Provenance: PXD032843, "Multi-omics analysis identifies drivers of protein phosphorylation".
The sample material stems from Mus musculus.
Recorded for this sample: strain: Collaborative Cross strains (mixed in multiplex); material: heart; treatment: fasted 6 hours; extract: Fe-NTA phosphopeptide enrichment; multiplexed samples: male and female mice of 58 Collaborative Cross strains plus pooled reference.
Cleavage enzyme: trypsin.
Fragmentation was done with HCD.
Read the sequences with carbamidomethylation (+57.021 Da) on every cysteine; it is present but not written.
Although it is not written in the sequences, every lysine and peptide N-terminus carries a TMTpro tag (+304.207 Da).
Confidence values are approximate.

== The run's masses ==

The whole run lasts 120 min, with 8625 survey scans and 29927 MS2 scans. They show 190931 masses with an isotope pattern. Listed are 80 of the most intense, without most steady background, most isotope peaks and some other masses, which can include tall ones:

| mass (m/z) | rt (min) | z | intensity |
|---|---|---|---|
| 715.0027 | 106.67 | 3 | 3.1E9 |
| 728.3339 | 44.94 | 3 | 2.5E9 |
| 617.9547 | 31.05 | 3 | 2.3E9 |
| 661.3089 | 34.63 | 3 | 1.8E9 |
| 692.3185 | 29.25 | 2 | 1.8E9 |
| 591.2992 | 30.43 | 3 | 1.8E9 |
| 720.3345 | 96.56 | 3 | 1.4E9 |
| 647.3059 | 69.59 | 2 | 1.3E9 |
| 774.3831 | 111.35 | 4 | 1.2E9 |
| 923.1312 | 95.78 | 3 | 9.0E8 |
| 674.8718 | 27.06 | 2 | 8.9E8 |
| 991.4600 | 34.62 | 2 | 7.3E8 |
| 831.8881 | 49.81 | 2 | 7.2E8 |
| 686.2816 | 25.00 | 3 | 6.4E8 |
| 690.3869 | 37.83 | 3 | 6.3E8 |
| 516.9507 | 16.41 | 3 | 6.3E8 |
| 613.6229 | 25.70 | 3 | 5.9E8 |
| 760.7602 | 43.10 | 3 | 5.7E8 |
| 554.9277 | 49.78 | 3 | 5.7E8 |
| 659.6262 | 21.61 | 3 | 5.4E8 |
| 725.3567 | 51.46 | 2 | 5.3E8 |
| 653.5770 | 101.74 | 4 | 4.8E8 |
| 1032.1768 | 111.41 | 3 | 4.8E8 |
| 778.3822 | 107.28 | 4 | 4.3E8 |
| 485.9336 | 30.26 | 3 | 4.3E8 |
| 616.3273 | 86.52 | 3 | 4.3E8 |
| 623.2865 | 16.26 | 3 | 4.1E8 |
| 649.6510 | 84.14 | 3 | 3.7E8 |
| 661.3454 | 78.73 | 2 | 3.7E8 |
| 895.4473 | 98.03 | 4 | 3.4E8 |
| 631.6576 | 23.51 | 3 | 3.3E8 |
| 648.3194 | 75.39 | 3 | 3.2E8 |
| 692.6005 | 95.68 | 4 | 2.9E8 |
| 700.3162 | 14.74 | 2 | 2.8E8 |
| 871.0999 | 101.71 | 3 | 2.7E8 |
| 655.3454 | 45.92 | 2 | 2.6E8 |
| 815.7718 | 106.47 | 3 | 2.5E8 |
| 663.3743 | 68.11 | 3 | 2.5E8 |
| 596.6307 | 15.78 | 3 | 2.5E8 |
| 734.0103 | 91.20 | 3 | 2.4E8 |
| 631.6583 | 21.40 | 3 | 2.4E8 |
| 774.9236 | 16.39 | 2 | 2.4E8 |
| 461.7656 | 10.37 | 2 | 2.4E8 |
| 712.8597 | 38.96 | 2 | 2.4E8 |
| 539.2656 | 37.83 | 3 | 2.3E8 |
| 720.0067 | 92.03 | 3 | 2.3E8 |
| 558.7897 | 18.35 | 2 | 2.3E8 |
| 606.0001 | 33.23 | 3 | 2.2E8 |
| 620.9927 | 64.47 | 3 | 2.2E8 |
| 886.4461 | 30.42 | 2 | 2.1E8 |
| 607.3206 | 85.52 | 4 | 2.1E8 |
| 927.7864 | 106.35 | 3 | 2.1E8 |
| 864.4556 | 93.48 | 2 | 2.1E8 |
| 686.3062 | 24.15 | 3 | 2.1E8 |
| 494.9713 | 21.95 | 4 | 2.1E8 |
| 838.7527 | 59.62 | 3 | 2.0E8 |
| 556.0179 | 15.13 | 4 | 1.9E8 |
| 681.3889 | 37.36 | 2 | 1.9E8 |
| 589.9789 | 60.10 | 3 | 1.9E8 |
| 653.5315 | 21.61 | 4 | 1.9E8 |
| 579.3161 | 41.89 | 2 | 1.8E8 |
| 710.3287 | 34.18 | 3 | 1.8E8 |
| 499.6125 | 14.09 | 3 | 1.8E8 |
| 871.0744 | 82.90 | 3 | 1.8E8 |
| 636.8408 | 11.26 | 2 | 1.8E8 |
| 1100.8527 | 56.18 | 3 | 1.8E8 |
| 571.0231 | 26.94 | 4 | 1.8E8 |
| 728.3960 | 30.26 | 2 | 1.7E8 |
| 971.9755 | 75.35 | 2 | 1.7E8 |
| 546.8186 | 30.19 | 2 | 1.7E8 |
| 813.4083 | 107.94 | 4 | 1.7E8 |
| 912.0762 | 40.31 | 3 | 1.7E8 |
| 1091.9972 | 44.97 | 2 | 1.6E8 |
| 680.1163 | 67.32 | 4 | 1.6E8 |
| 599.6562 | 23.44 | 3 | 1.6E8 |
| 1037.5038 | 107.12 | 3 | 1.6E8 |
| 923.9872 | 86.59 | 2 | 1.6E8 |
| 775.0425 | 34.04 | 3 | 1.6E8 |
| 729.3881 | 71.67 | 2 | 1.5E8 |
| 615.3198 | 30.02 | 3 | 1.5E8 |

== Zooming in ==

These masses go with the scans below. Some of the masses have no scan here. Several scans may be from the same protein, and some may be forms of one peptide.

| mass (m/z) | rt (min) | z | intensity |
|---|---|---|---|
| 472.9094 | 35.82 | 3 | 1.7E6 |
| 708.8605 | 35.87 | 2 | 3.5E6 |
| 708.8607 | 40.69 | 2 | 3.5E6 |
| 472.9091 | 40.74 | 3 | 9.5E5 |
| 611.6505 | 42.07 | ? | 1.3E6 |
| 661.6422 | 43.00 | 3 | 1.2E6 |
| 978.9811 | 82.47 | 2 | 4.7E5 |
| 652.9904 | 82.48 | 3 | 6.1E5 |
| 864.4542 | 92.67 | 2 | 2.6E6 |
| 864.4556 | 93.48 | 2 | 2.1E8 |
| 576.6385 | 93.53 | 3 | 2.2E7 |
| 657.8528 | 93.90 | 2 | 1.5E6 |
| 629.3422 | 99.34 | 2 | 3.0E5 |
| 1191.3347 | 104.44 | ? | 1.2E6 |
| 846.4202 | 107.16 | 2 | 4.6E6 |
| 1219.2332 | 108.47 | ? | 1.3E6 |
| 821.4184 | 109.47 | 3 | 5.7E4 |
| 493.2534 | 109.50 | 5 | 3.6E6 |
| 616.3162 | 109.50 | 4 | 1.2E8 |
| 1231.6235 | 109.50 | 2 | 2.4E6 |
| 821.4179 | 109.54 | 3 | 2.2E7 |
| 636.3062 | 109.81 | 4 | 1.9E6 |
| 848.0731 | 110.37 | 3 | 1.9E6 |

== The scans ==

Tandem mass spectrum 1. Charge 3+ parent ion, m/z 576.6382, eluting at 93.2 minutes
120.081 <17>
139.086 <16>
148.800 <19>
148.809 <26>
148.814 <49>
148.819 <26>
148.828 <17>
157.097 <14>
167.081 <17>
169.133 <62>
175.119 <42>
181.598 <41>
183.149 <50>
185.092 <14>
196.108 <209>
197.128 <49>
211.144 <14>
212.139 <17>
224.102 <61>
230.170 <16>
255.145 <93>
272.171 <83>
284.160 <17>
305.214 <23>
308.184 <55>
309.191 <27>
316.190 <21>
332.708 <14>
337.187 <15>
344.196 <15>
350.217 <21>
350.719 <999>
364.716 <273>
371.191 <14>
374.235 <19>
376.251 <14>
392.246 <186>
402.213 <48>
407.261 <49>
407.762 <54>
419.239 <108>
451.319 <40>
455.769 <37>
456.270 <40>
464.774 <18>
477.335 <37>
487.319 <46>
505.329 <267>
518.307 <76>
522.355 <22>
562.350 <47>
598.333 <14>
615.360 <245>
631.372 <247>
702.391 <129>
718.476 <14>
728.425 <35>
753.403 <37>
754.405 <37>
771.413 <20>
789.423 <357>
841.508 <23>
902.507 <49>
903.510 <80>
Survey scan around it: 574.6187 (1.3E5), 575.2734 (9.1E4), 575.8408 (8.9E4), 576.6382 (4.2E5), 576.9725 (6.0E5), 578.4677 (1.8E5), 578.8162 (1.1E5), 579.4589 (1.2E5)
Annotation:
ion	m/z
y1 +R	175.119
y2 +P	272.171
y3 +F	419.239
y4 +V	518.307
y5 +P	615.360
y5++	308.184
y6 +S	702.391
y7 +S	789.423
y8 +L	902.507
b1 +S	392.246
b2 +L	505.329
b3 +G	562.350
y2-NH3	255.145
y3-NH3	402.213
y5-NH3	598.333
y7-H2O	771.413
b2-H2O	487.319
b4-H3PO4	631.372
b5-H3PO4	728.425
b6-H3PO4	841.508
a2	477.335
int(SP-CO)	157.097
int(SP-H2O)	167.081
int(PV-CO)	169.133
int(PL-CO)	183.149
int(SP)	185.092
int(PV)	197.128
int(PL)	211.144
int(SPV)	284.160
int(PVF)	344.196
int(SSPV)	371.191
Imm-F	120.081
whole tag	305.214
What it could be:
- SLGS[+79.9663]PLSSPVFPR: secure
From: Desmin (Des, P31001)

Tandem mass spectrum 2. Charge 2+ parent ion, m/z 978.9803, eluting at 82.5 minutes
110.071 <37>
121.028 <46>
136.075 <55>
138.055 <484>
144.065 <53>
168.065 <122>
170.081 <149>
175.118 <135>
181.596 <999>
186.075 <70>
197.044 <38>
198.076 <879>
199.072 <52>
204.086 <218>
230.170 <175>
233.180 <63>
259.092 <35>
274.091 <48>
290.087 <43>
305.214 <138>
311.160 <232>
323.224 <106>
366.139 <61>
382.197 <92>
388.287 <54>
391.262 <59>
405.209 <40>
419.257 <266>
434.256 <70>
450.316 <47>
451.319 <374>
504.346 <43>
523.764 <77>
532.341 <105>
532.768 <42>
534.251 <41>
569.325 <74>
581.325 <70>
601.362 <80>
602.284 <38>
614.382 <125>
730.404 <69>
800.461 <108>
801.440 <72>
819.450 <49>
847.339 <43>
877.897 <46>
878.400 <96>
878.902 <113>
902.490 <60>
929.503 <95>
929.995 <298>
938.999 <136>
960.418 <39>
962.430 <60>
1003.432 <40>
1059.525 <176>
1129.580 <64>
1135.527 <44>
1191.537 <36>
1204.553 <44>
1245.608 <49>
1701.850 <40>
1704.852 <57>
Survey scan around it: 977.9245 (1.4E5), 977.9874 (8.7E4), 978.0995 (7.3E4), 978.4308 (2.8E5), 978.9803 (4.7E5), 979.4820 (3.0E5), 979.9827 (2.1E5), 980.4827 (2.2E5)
Annotation:
ion	m/z
y1 +K	451.319
y2 +Y	614.382
y3 +W	800.461
y4 +E	929.503
y6 +AE	1129.580
b1 +N	419.257
b2 +I	532.341
b3-H3PO4	601.362
b4-H3PO4	730.404
b5-H3PO4	801.440
b7-H3PO4	1059.525
b8-H3PO4	1245.608
a1	391.262
a2	504.346
parent-H3PO4++	929.995
Imm-Y	136.075
whole tag	305.214
What it could be:
- NIS[+79.9663]EAEEWYK: secure
From: Desmin (Des, P31001)

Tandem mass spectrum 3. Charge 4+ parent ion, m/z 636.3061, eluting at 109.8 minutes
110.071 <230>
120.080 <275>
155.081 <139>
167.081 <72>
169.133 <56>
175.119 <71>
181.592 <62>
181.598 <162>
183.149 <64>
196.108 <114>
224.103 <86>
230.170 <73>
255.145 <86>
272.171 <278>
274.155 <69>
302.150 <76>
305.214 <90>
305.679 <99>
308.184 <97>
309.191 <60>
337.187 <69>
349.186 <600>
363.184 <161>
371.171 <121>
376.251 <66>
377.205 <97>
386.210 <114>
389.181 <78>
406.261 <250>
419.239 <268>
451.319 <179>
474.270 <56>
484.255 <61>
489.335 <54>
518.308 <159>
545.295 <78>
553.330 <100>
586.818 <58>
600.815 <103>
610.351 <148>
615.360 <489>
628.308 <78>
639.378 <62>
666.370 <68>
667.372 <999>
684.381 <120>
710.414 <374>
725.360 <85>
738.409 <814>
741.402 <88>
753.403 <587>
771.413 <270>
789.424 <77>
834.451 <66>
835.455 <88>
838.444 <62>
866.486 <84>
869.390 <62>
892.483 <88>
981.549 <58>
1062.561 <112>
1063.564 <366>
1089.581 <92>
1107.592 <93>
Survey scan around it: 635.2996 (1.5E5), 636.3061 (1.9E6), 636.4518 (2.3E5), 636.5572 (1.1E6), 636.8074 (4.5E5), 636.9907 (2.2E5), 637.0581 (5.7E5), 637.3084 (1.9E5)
Compared with scan 1, the neutral mass is about 814.30 Da heavier. Shared peaks include scan 1's y1, y2, y3, y4, y5 and y5++.
Annotation:
ion	m/z
y1 +R	175.119
y2 +P	272.171
y3 +F	419.239
y4 +V	518.308
y5 +P	615.360
y5++	308.184
y7 +SS[+79.9663]	869.390
b1 +T	406.261
b2 +F	553.330
b3 +G	610.351
b4 +G	667.372
b5 +A	738.409
b6 +P	835.455
b7 +G	892.483
y2-NH3	255.145
y6-H3PO4	684.381
y7-H3PO4	771.413
y7-H3PO4++	386.210
y9-H3PO4	981.549
a4	639.378
a5	710.414
int(PG)	155.081
int(PGF)	302.150
int(PGFS)	389.181
Imm-F	120.080
whole tag	305.214
What it could be:
- TFGGAPGFSLGS[+79.9663]PLSS[+79.9663]PVFPR: favoured
- TFGGAPGFS[+79.9663]LGSPLSS[+79.9663]PVFPR: outside chance
Too few site-determining ions to place the modification firmly.
From: Desmin (Des, P31001)

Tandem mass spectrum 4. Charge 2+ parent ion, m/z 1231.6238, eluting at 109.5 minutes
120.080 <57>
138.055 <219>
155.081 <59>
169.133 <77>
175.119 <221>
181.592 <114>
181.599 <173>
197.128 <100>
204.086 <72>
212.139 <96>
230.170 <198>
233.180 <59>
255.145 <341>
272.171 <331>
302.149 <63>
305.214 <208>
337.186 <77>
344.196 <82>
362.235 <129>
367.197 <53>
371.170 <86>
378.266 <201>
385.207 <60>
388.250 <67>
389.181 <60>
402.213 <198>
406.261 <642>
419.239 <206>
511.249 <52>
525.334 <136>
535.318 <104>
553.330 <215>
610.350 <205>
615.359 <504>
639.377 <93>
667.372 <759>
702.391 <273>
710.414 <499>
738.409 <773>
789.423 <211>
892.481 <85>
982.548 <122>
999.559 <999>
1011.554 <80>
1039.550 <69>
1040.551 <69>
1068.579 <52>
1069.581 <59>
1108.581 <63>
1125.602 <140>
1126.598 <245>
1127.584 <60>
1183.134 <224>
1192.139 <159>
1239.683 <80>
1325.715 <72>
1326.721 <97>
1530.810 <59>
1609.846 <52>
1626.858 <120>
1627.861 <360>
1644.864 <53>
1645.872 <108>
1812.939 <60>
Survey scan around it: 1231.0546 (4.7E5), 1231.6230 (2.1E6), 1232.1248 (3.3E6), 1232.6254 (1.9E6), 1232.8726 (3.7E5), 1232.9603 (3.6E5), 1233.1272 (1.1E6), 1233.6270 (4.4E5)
Relative to scan 1, this peptide measures about 734.34 Da heavier. Recurring here: scan 1's y1, y2, y3, y5, y6 and y7.
Annotation:
ion	m/z
y1 +R	175.119
y2 +P	272.171
y3 +F	419.239
y5 +PV	615.359
y6 +S	702.391
y7 +S	789.423
y9 +PL	999.559
b1 +T	406.261
b2 +F	553.330
b3 +G	610.350
b4 +G	667.372
b5 +A	738.409
b7 +PG	892.481
b8 +F	1039.550
y2-NH3	255.145
y3-NH3	402.213
y10-H3PO4	1068.579
y11-H3PO4	1125.602
y13-H3PO4	1325.715
y16-H3PO4	1626.858
b2-H2O	535.318
b9-H2O	1108.581
a1	378.266
a2	525.334
a4	639.377
a5	710.414
a8	1011.554
int(PG)	155.081
int(PV-CO)	169.133
int(PV)	197.128
int(PGF)	302.149
int(PVF)	344.196
int(PLSS)	385.207
int(PGFS)	389.181
Imm-F	120.080
whole tag	305.214
b8 isotope	1040.551
y10-H3PO4 isotope	1069.581
y13-H3PO4 isotope	1326.721
What it could be:
- TFGGAPGFSLGS[+79.9663]PLSSPVFPR: secure
From: Desmin (Des, P31001)

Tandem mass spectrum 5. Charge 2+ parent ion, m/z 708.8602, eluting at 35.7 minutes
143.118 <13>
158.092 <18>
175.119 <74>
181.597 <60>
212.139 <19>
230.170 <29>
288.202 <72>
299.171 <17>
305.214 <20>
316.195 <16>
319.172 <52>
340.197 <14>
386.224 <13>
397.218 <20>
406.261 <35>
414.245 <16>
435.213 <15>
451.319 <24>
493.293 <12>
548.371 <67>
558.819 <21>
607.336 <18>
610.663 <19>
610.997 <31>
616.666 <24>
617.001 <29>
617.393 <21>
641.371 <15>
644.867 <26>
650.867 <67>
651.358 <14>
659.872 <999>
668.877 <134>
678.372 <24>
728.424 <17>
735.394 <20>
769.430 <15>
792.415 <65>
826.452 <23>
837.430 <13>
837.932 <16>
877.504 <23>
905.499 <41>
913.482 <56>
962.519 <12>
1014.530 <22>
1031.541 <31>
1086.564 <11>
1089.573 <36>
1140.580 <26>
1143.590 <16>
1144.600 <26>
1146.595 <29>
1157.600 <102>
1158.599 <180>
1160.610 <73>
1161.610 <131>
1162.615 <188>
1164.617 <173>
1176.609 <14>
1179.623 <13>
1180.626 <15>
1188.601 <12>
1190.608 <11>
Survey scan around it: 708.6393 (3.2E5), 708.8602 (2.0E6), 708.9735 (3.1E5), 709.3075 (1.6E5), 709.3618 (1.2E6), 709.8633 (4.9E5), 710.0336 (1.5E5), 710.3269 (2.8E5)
Annotation:
ion	m/z
y1 +R	175.119
y2 +L	288.202
b1 +T	406.261
b2 +S	493.293
b4 +GG	607.336
b5 +A	678.372
b6 +G	735.394
b7 +G	792.415
b8 +L	905.499
b9 +G	962.519
y1-NH3	158.092
y4-H3PO4	414.245
y7-H3PO4	641.371
y9-H3PO4	769.430
y10-H3PO4	826.452
y11-H3PO4	913.482
b10-H3PO4	1031.541
a8	877.504
parent-H3PO4++	659.872
int(AGGL)	299.171
whole tag	305.214
What it could be:
- TSGGAGGLGS[+79.9663]LR: secure
From: Desmin (Des, P31001)

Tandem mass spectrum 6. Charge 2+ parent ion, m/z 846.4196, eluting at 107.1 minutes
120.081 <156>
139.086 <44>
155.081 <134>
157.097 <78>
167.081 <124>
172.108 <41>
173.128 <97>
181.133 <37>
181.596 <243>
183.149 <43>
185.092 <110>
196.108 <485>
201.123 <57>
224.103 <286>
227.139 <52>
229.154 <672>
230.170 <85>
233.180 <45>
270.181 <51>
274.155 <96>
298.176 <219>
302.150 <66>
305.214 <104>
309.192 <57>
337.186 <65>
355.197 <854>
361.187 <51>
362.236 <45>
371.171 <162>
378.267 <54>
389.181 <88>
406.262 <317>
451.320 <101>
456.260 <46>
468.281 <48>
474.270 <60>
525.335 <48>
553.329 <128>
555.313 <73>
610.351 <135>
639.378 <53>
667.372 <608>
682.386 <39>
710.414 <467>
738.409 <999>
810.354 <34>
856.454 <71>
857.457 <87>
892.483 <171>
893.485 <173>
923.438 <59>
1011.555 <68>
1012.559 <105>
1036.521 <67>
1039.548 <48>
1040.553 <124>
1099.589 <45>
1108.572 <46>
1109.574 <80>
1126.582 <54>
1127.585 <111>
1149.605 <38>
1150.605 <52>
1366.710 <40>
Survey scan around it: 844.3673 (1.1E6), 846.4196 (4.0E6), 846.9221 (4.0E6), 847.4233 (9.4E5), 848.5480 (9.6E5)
Against scan 4, the neutral mass is about 770.41 Da lighter. Recurring here: scan 4's b1, b2, b3, b4, b5, b7 and b8. Shifted by that mass: that scan's y9 to 229.154 (y2 here).
Annotation:
ion	m/z
y2 +PL	229.154
b1 +T	406.262
b2 +F	553.329
b3 +G	610.351
b4 +G	667.372
b5 +A	738.409
b7 +PG	892.483
b8 +F	1039.548
b9 +S	1126.582
y3-H3PO4	298.176
y4-H3PO4	355.197
y5-H3PO4	468.281
y6-H3PO4	555.313
y9-H3PO4	856.454
b9-H2O	1108.572
a1	378.267
a2	525.335
a4	639.378
a5	710.414
a8	1011.555
int(PG)	155.081
int(SL-CO)	173.128
int(SL)	201.123
int(PGF)	302.150
int(PGFS)	389.181
Imm-F	120.081
whole tag	305.214
b7 isotope	893.485
What it could be:
- TFGGAPGFSLGS[+79.9663]PL: secure
From: Desmin (Des, P31001)

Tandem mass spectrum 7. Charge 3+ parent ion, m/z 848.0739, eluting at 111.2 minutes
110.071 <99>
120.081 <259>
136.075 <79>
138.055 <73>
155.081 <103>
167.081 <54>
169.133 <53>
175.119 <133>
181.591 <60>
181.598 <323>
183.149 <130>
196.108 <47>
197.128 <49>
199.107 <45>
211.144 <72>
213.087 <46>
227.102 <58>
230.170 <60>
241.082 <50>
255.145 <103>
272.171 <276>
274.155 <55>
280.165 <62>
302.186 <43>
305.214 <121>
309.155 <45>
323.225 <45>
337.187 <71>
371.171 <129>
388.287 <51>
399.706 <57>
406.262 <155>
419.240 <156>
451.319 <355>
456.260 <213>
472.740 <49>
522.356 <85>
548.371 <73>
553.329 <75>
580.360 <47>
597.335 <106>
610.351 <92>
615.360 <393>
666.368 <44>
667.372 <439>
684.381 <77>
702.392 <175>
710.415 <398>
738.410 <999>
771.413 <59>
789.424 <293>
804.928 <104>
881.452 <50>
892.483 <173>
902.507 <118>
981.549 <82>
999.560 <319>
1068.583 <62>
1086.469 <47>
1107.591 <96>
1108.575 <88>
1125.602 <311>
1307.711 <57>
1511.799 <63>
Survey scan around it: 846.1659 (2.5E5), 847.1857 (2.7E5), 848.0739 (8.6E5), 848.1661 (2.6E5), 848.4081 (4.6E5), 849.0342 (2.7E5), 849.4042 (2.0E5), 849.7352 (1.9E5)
Relative to scan 4, this peptide measures about 79.97 Da heavier. The peaks in common include that scan's b7, y1, y2, y3, y5, y6, y7 and y9.
Annotation:
ion	m/z
y1 +R	175.119
y2 +P	272.171
y3 +F	419.240
y5 +PV	615.360
y6 +S	702.392
y7 +S	789.424
y8 +L	902.507
y9 +P	999.560
b1 +T	406.262
b2 +F	553.329
b3 +G	610.351
b4 +G	667.372
b5 +A	738.410
b7 +PG	892.483
y2-NH3	255.145
y6-H2O	684.381
y7-H2O	771.413
y9-H2O	981.549
y10-H3PO4	1068.583
y11-H3PO4	1125.602
b9-H3PO4	1108.575
a5	710.415
int(PG)	155.081
int(PV-CO)	169.133
int(PL-CO)	183.149
int(PV)	197.128
int(PL)	211.144
Imm-F	120.081
whole tag	305.214
What it could be:
- TFGGAPGFS[+79.9663]LGS[+79.9663]PLSSPVFPR: secure
From: Desmin (Des, P31001)

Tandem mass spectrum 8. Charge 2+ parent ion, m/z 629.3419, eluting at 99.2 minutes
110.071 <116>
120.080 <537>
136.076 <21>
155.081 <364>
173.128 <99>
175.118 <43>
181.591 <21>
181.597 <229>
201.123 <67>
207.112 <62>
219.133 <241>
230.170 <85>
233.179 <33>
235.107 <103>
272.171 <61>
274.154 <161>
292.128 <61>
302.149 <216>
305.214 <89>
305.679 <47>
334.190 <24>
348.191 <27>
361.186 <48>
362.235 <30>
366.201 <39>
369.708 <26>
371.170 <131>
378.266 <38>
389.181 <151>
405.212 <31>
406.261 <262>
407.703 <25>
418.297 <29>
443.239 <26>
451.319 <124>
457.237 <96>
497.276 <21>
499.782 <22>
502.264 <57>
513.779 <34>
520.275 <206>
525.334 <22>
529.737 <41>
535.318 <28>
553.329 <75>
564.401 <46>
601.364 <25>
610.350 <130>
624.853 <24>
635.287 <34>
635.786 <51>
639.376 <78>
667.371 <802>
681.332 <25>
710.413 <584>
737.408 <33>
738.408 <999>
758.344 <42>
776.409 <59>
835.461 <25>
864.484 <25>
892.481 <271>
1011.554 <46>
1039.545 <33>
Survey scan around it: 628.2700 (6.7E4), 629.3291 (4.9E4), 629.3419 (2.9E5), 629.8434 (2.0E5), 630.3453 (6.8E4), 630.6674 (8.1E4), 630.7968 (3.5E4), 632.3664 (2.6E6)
Relative to scan 6, this peptide measures about 434.16 Da lighter. Recurring here: that scan's b1, b2, b3, b4, b5, b7 and b8.
Annotation:
ion	m/z
y2 +SL	219.133
y3 +F	366.201
y5 +PG	520.275
b1 +T	406.261
b2 +F	553.329
b3 +G	610.350
b4 +G	667.371
b5 +A	738.408
b6 +P	835.461
b7 +G	892.481
b8 +F	1039.545
y2-H2O	201.123
y3-H2O	348.191
y4-H2O	405.212
y5-H2O	502.264
b2-H2O	535.318
a1	378.266
a2	525.334
a4	639.376
a5	710.413
a7	864.484
a8	1011.554
int(PG)	155.081
int(FS-CO)	207.112
int(FS)	235.107
int(GFS)	292.128
int(PGF)	302.149
int(PGFS)	389.181
Imm-F	120.080
whole tag	305.214
What it could be:
- TFGGAPGFSL: secure
From: Desmin (Des, P31001)

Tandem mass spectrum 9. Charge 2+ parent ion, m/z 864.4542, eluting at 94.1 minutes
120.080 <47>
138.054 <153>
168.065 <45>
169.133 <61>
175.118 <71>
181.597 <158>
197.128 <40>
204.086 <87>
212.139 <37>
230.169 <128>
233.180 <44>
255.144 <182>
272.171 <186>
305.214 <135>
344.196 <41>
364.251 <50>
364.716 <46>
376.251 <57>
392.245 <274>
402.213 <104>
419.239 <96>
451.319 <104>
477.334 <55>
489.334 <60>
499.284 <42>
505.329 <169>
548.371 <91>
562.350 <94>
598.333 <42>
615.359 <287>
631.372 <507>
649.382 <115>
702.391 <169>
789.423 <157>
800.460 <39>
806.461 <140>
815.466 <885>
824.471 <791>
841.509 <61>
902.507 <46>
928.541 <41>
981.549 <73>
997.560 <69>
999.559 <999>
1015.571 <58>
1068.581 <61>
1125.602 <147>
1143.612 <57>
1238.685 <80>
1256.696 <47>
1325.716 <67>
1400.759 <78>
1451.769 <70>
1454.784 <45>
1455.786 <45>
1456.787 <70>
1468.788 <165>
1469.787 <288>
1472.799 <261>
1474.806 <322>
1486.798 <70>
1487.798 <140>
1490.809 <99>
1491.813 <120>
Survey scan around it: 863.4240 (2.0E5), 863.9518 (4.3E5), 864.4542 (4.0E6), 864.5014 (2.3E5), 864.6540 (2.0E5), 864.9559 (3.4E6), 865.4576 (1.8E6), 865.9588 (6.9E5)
Same neutral mass as scan 1, in a different charge state. The peaks in common include scan 1's b3, y1, y2, y3, y5, y6, y7 and y8.
Annotation:
ion	m/z
y1 +R	175.118
y2 +P	272.171
y3 +F	419.239
y5 +PV	615.359
y6 +S	702.391
y7 +S	789.423
y8 +L	902.507
y9 +P	999.559
b1 +S	392.245
b2 +L	505.329
b3 +G	562.350
y2-NH3	255.144
y3-NH3	402.213
y5-NH3	598.333
y9-H2O	981.549
y10-H3PO4	1068.581
y11-H3PO4	1125.602
y12-H3PO4	1238.685
b4-H3PO4	631.372
b6-H3PO4	841.509
b7-H3PO4	928.541
b8-H3PO4	1015.571
a1	364.251
a2	477.334
parent-H3PO4++	815.466
int(PV-CO)	169.133
int(PV)	197.128
int(PVF)	344.196
Imm-F	120.080
whole tag	305.214
What it could be:
- SLGS[+79.9663]PLSSPVFPR: secure
From: Desmin (Des, P31001)

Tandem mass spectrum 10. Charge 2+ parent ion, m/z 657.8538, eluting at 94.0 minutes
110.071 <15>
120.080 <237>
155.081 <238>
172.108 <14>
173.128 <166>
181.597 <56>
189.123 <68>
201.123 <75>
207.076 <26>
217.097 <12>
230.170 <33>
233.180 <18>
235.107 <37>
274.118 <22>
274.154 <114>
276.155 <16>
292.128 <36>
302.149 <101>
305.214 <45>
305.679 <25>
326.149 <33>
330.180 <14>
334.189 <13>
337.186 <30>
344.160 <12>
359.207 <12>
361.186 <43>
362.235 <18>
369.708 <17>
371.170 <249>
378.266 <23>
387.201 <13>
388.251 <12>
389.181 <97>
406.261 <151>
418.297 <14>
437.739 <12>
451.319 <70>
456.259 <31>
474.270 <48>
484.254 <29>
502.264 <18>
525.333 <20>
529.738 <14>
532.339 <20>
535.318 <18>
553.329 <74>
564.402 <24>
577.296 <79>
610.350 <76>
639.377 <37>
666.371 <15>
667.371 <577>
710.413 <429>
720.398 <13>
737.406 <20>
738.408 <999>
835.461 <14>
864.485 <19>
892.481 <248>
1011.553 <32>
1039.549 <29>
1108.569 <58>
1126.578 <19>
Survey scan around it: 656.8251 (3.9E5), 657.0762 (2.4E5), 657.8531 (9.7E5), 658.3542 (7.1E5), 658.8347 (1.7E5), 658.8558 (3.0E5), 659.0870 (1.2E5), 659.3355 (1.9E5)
Compared with scan 8, this peptide measures about 57.02 Da heavier. Shared peaks include that scan's b1, b2, b3, b4, b5, b6, b7 and b8. Moved by the same mass: scan 8's y2 to 276.155 (y3 here), y5 to 577.296 (y6 here).
Annotation:
ion	m/z
y2 +LG	189.123
y3 +S	276.155
y6 +PGF	577.296
b1 +T	406.261
b2 +F	553.329
b3 +G	610.350
b4 +G	667.371
b5 +A	738.408
b6 +P	835.461
b7 +G	892.481
b8 +F	1039.549
b9 +S	1126.578
b2-H2O	535.318
b5-H2O	720.398
b9-H2O	1108.569
a1	378.266
a2	525.333
a4	639.377
a5	710.413
a7	864.485
a8	1011.553
int(PG)	155.081
int(SL-CO)	173.128
int(SL)	201.123
int(FS-H2O)	217.097
int(FS)	235.107
int(GFS-H2O)	274.118
int(GFS)	292.128
int(PGF)	302.149
int(PGFS)	389.181
int(PGFSL)	502.264
Imm-F	120.080
whole tag	305.214
What it could be:
- TFGGAPGFSLG: secure
From: Desmin (Des, P31001)

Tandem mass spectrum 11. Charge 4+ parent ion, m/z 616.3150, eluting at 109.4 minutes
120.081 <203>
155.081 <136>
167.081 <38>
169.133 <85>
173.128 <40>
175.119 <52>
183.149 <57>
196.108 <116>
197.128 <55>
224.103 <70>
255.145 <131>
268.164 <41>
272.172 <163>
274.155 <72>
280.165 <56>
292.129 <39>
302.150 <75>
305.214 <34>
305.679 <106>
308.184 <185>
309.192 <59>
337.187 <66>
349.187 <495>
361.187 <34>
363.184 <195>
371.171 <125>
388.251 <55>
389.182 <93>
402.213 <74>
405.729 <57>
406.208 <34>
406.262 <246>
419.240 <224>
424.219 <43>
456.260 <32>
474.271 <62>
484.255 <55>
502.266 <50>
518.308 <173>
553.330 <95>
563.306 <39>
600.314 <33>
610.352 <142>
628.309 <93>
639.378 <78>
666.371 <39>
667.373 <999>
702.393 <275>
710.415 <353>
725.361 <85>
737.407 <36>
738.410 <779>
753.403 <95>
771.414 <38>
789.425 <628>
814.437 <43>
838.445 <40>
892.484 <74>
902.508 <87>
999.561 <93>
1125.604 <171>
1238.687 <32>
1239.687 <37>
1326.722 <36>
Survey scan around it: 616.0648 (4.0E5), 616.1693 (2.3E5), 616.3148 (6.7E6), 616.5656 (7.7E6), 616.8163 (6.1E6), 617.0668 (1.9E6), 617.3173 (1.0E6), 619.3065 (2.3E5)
Same neutral mass as scan 4, in a different charge state and at about the same time. Shared peaks include scan 4's b5, b7, y1, y2, y3, y6, y7 and y9.
Annotation:
ion	m/z
y1 +R	175.119
y2 +P	272.172
y3 +F	419.240
y4 +V	518.308
y5++ +P	308.184
y6 +S	702.393
y7 +S	789.425
y8 +L	902.508
y9 +P	999.561
b1 +T	406.262
b2 +F	553.330
b3 +G	610.352
b4 +G	667.373
b5 +A	738.410
b7 +PG	892.484
y2-NH3	255.145
y3-NH3	402.213
y7-H2O	771.414
y11-H3PO4	1125.604
y11-H3PO4++	563.306
y12-H3PO4	1238.687
a4	639.378
a5	710.415
int(PG)	155.081
int(PV-CO)	169.133
int(PV)	197.128
int(GFS)	292.129
int(PGF)	302.150
int(PGFS)	389.182
int(PGFSL)	502.266
Imm-F	120.081
whole tag	305.214
y12-H3PO4 isotope	1239.687
What it could be:
- TFGGAPGFSLGS[+79.9663]PLSSPVFPR: secure
From: Desmin (Des, P31001)

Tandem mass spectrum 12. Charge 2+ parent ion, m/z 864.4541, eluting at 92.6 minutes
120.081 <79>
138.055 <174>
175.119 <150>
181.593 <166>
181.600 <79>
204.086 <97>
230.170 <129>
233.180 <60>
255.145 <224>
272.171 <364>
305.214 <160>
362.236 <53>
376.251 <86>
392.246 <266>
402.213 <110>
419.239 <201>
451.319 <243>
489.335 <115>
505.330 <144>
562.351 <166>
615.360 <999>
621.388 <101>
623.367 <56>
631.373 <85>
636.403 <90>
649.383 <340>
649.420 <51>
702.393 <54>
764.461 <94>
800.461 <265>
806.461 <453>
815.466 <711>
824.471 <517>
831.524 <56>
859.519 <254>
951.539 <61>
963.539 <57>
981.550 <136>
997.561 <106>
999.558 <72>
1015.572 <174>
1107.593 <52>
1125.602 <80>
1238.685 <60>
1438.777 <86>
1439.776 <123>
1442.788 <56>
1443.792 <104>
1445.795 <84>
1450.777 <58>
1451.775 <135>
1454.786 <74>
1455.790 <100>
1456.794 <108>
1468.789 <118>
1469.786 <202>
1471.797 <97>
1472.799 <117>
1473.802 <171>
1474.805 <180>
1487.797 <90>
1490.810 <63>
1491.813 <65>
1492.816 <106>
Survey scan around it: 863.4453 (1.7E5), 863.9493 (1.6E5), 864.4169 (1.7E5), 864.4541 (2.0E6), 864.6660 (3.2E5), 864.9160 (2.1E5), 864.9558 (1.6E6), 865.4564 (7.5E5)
The same precursor as scan 9, but 2 min earlier. A modification may sit on another residue here, which would move the fragments between the two sites. Recurring here: that scan's b1, b2, b3, y1, y2, y3, y5 and y6.
Annotation:
ion	m/z
y1 +R	175.119
y2 +P	272.171
y3 +F	419.239
y5 +PV	615.360
y6 +S	702.393
b1 +S	392.246
b2 +L	505.330
b3 +G	562.351
b4 +S	649.383
b6 +PL	859.519
y2-NH3	255.145
y3-NH3	402.213
y9-H3PO4	981.550
y11-H3PO4	1125.602
y12-H3PO4	1238.685
b4-H2O	631.373
b8-H3PO4	1015.572
a4	621.388
a6	831.524
parent-H3PO4++	815.466
Imm-F	120.081
whole tag	305.214
What it could be:
- SLGSPLS[+79.9663]SPVFPR: uncertain
- SLGSPLSS[+79.9663]PVFPR: uncertain
Too few site-determining ions to place the modification firmly.
From: Desmin (Des, P31001)

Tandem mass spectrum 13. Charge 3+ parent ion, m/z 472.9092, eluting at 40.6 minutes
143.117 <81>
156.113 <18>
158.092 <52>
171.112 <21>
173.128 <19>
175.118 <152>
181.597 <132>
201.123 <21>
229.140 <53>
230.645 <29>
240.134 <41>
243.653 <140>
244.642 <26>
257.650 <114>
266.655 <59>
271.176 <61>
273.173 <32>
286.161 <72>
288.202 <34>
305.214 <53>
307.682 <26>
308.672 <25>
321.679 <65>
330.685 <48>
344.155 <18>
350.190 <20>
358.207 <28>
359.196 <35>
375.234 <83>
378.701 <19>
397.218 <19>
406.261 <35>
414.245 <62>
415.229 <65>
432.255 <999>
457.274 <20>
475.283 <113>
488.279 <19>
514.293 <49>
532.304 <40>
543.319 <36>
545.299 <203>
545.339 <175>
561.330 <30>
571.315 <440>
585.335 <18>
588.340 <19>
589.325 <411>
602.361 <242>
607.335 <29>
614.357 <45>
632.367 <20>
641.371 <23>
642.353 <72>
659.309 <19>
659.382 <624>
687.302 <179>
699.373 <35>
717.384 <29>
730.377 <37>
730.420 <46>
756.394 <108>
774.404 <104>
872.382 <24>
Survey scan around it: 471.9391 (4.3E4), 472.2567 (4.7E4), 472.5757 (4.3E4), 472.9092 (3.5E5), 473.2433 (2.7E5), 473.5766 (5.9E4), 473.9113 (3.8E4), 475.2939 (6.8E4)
Same neutral mass as scan 5, at another charge, but 5 min later. A modification may sit on another residue here, which would move the fragments between the two sites. The peaks in common include scan 5's b1, y1 and y2.
Annotation:
ion	m/z
y1 +R	175.118
y2 +L	288.202
y3 +S	375.234
y4 +G	432.255
y5 +L	545.339
y5++	273.173
y6 +G	602.361
y7 +G	659.382
y8 +A	730.420
b1 +T	406.261
b4 +S[+79.9663]GG	687.302
b7 +AGG	872.382
y1-NH3	158.092
y2-NH3	271.176
y3-NH3	358.207
y4-H2O	414.245
y4-NH3	415.229
y6-NH3	585.335
y7-H2O	641.371
y7-NH3	642.353
y7-NH3++	321.679
b2-H3PO4	475.283
b3-H3PO4	532.304
b4-H3PO4	589.325
b6-H3PO4	717.384
b7-H3PO4	774.404
a4	659.309
int(GL-CO)	143.117
int(GL)	171.112
int(SL-CO)	173.128
int(SL)	201.123
whole tag	305.214
What it could be:
- TS[+79.9663]GGAGGLGSLR: probable
From: Desmin (Des, P31001)

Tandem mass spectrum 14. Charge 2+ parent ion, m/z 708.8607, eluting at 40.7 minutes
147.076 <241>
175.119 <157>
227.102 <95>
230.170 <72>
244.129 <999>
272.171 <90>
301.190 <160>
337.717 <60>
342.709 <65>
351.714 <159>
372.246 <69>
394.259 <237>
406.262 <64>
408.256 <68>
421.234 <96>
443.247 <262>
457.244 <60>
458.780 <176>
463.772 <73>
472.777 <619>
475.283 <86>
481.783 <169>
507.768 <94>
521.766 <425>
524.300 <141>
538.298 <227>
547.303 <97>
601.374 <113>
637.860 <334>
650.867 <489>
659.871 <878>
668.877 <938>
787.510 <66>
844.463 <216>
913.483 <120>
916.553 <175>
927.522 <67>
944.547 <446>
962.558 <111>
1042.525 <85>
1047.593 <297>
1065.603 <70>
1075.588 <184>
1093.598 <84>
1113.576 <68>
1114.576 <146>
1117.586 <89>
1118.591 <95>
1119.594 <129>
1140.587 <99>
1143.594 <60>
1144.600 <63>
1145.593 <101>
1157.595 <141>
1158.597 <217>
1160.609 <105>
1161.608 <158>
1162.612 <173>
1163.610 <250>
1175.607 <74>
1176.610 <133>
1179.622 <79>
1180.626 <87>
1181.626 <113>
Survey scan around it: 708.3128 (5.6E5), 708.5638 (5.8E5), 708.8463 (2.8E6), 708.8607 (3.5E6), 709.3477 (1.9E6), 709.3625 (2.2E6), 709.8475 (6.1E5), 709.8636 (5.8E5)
Annotation:
ion	m/z
y1 +R	175.119
y10	844.463
b1 +T	406.262
y11-H3PO4	913.483
y11-H3PO4++	457.244
b2-H3PO4	475.283
parent-H3PO4++	659.871
What it could be:
- TS[+79.9663]GGAGGLGSLR: probable
From: Desmin (Des, P31001)

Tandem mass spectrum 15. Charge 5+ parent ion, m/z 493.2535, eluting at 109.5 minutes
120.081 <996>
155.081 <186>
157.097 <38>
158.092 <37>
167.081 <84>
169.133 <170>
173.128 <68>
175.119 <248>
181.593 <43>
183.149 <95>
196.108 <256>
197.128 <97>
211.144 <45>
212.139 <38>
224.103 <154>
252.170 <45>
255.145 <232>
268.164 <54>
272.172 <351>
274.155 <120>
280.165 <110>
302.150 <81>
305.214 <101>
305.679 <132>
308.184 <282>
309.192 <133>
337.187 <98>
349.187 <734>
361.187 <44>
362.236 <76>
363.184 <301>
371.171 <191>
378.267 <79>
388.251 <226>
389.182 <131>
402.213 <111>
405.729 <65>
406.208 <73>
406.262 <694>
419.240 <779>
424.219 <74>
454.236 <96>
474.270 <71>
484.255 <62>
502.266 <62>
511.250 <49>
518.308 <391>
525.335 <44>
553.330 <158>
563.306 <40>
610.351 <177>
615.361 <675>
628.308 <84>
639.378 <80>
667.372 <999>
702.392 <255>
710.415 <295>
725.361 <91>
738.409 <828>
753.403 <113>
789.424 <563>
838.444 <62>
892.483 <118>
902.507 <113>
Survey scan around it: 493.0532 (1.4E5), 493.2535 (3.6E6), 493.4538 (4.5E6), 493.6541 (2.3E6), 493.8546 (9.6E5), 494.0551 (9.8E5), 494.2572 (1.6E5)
Same neutral mass as scan 11, in a different charge state and at about the same time. Shared peaks include that scan's y1, y2, y3, y4, y5++, y6, y7 and y8.
Annotation:
ion	m/z
y1 +R	175.119
y2 +P	272.172
y3 +F	419.240
y4 +V	518.308
y5 +P	615.361
y5++	308.184
y6 +S	702.392
y7 +S	789.424
y8 +L	902.507
b1 +T	406.262
b2 +F	553.330
b3 +G	610.351
b4 +G	667.372
b5 +A	738.409
b7 +PG	892.483
y1-NH3	158.092
y2-NH3	255.145
y3-NH3	402.213
y11-H3PO4++	563.306
a1	378.267
a2	525.335
a4	639.378
a5	710.415
int(PG)	155.081
int(PV-CO)	169.133
int(PL-CO)	183.149
int(PV)	197.128
int(PL)	211.144
int(PGF)	302.150
int(PGFS)	389.182
int(PGFSL)	502.266
Imm-F	120.081
whole tag	305.214
What it could be:
- TFGGAPGFSLGS[+79.9663]PLSSPVFPR: probable
- TFGGAPGFS[+79.9663]LGSPLSSPVFPR: outside chance
Too few site-determining ions to place the modification firmly.
From: Desmin (Des, P31001)

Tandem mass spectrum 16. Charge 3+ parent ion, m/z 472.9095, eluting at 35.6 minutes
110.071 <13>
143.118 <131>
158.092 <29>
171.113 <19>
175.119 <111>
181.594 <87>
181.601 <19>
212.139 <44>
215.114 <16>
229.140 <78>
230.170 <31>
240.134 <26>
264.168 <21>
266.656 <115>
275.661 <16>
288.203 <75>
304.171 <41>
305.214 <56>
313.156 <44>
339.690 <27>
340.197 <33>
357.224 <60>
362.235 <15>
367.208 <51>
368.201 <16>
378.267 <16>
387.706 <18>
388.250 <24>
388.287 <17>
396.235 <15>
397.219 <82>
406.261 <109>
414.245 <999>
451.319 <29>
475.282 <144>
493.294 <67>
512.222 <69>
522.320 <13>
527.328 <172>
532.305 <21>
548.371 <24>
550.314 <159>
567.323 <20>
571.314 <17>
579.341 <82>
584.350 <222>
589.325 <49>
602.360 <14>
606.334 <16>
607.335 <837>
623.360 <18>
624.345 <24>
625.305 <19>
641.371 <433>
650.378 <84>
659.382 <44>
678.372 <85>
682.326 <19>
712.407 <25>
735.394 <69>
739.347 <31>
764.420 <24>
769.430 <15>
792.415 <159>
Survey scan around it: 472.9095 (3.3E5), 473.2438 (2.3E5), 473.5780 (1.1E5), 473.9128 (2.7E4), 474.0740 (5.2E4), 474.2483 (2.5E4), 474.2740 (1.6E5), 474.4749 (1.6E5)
The same neutral mass as scan 5, at another charge and at about the same time. Shared peaks include that scan's b1, b2, b4, b5, b6, b7, y1 and y2.
Annotation:
ion	m/z
y1 +R	175.119
y2 +L	288.203
y4 +GS[+79.9663]	512.222
y5 +L	625.305
y5++	313.156
y6 +G	682.326
y7 +G	739.347
b1 +T	406.261
b2 +S	493.294
b3 +G	550.314
b4 +G	607.335
b5 +A	678.372
b6 +G	735.394
b7 +G	792.415
y1-NH3	158.092
y3-H3PO4	357.224
y4-H3PO4	414.245
y5-H3PO4	527.328
y5-H3PO4++	264.168
y6-H3PO4	584.350
y7-H3PO4	641.371
y8-H3PO4	712.407
y9-H3PO4	769.430
b2-H2O	475.282
b3-H2O	532.305
b4-H2O	589.325
a1	378.267
a3	522.320
a4	579.341
a5	650.378
a7	764.420
int(GL-CO)	143.118
int(GL)	171.113
whole tag	305.214
What it could be:
- TSGGAGGLGS[+79.9663]LR: secure
From: Desmin (Des, P31001)

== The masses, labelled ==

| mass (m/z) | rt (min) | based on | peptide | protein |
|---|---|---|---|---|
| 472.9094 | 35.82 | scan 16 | TSGGAGGLGS[+79.9663]LR | Des |
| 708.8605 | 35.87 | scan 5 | TSGGAGGLGS[+79.9663]LR | Des |
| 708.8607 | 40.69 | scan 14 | TS[+79.9663]GGAGGLGSLR | Des |
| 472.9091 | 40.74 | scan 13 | TS[+79.9663]GGAGGLGSLR | Des |
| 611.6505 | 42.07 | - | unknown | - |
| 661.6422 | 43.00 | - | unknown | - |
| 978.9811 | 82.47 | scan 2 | NIS[+79.9663]EAEEWYK | Des |
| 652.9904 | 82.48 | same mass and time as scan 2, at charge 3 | NIS[+79.9663]EAEEWYK | Des |
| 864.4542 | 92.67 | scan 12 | SLGSPLS[+79.9663]SPVFPR (site uncertain) | Des |
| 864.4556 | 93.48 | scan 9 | SLGS[+79.9663]PLSSPVFPR | Des |
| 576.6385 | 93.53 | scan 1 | SLGS[+79.9663]PLSSPVFPR | Des |
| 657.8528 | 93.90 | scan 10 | TFGGAPGFSLG | Des |
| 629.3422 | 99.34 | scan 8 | TFGGAPGFSL | Des |
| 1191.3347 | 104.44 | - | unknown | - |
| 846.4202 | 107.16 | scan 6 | TFGGAPGFSLGS[+79.9663]PL | Des |
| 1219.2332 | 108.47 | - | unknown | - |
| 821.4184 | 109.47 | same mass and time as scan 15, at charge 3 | TFGGAPGFSLGS[+79.9663]PLSSPVFPR (site uncertain) | Des |
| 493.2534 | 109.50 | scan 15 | TFGGAPGFSLGS[+79.9663]PLSSPVFPR (site uncertain) | Des |
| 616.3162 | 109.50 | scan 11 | TFGGAPGFSLGS[+79.9663]PLSSPVFPR | Des |
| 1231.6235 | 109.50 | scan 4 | TFGGAPGFSLGS[+79.9663]PLSSPVFPR | Des |
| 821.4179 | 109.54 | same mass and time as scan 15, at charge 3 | TFGGAPGFSLGS[+79.9663]PLSSPVFPR (site uncertain) | Des |
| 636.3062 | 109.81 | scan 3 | TFGGAPGFSLGS[+79.9663]PLSS[+79.9663]PVFPR (site uncertain) | Des |
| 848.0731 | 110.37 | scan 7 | TFGGAPGFS[+79.9663]LGS[+79.9663]PLSSPVFPR | Des |

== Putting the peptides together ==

- Scans 1, 2, 3, 4, 5, 6, 7, 8, 9, 10, 11, 12, 13, 14, 15 and 16: 7 peptides of Desmin (Des, P31001). These scans cover residues 17-37, 59-70 and 287-296 of its 469 residues.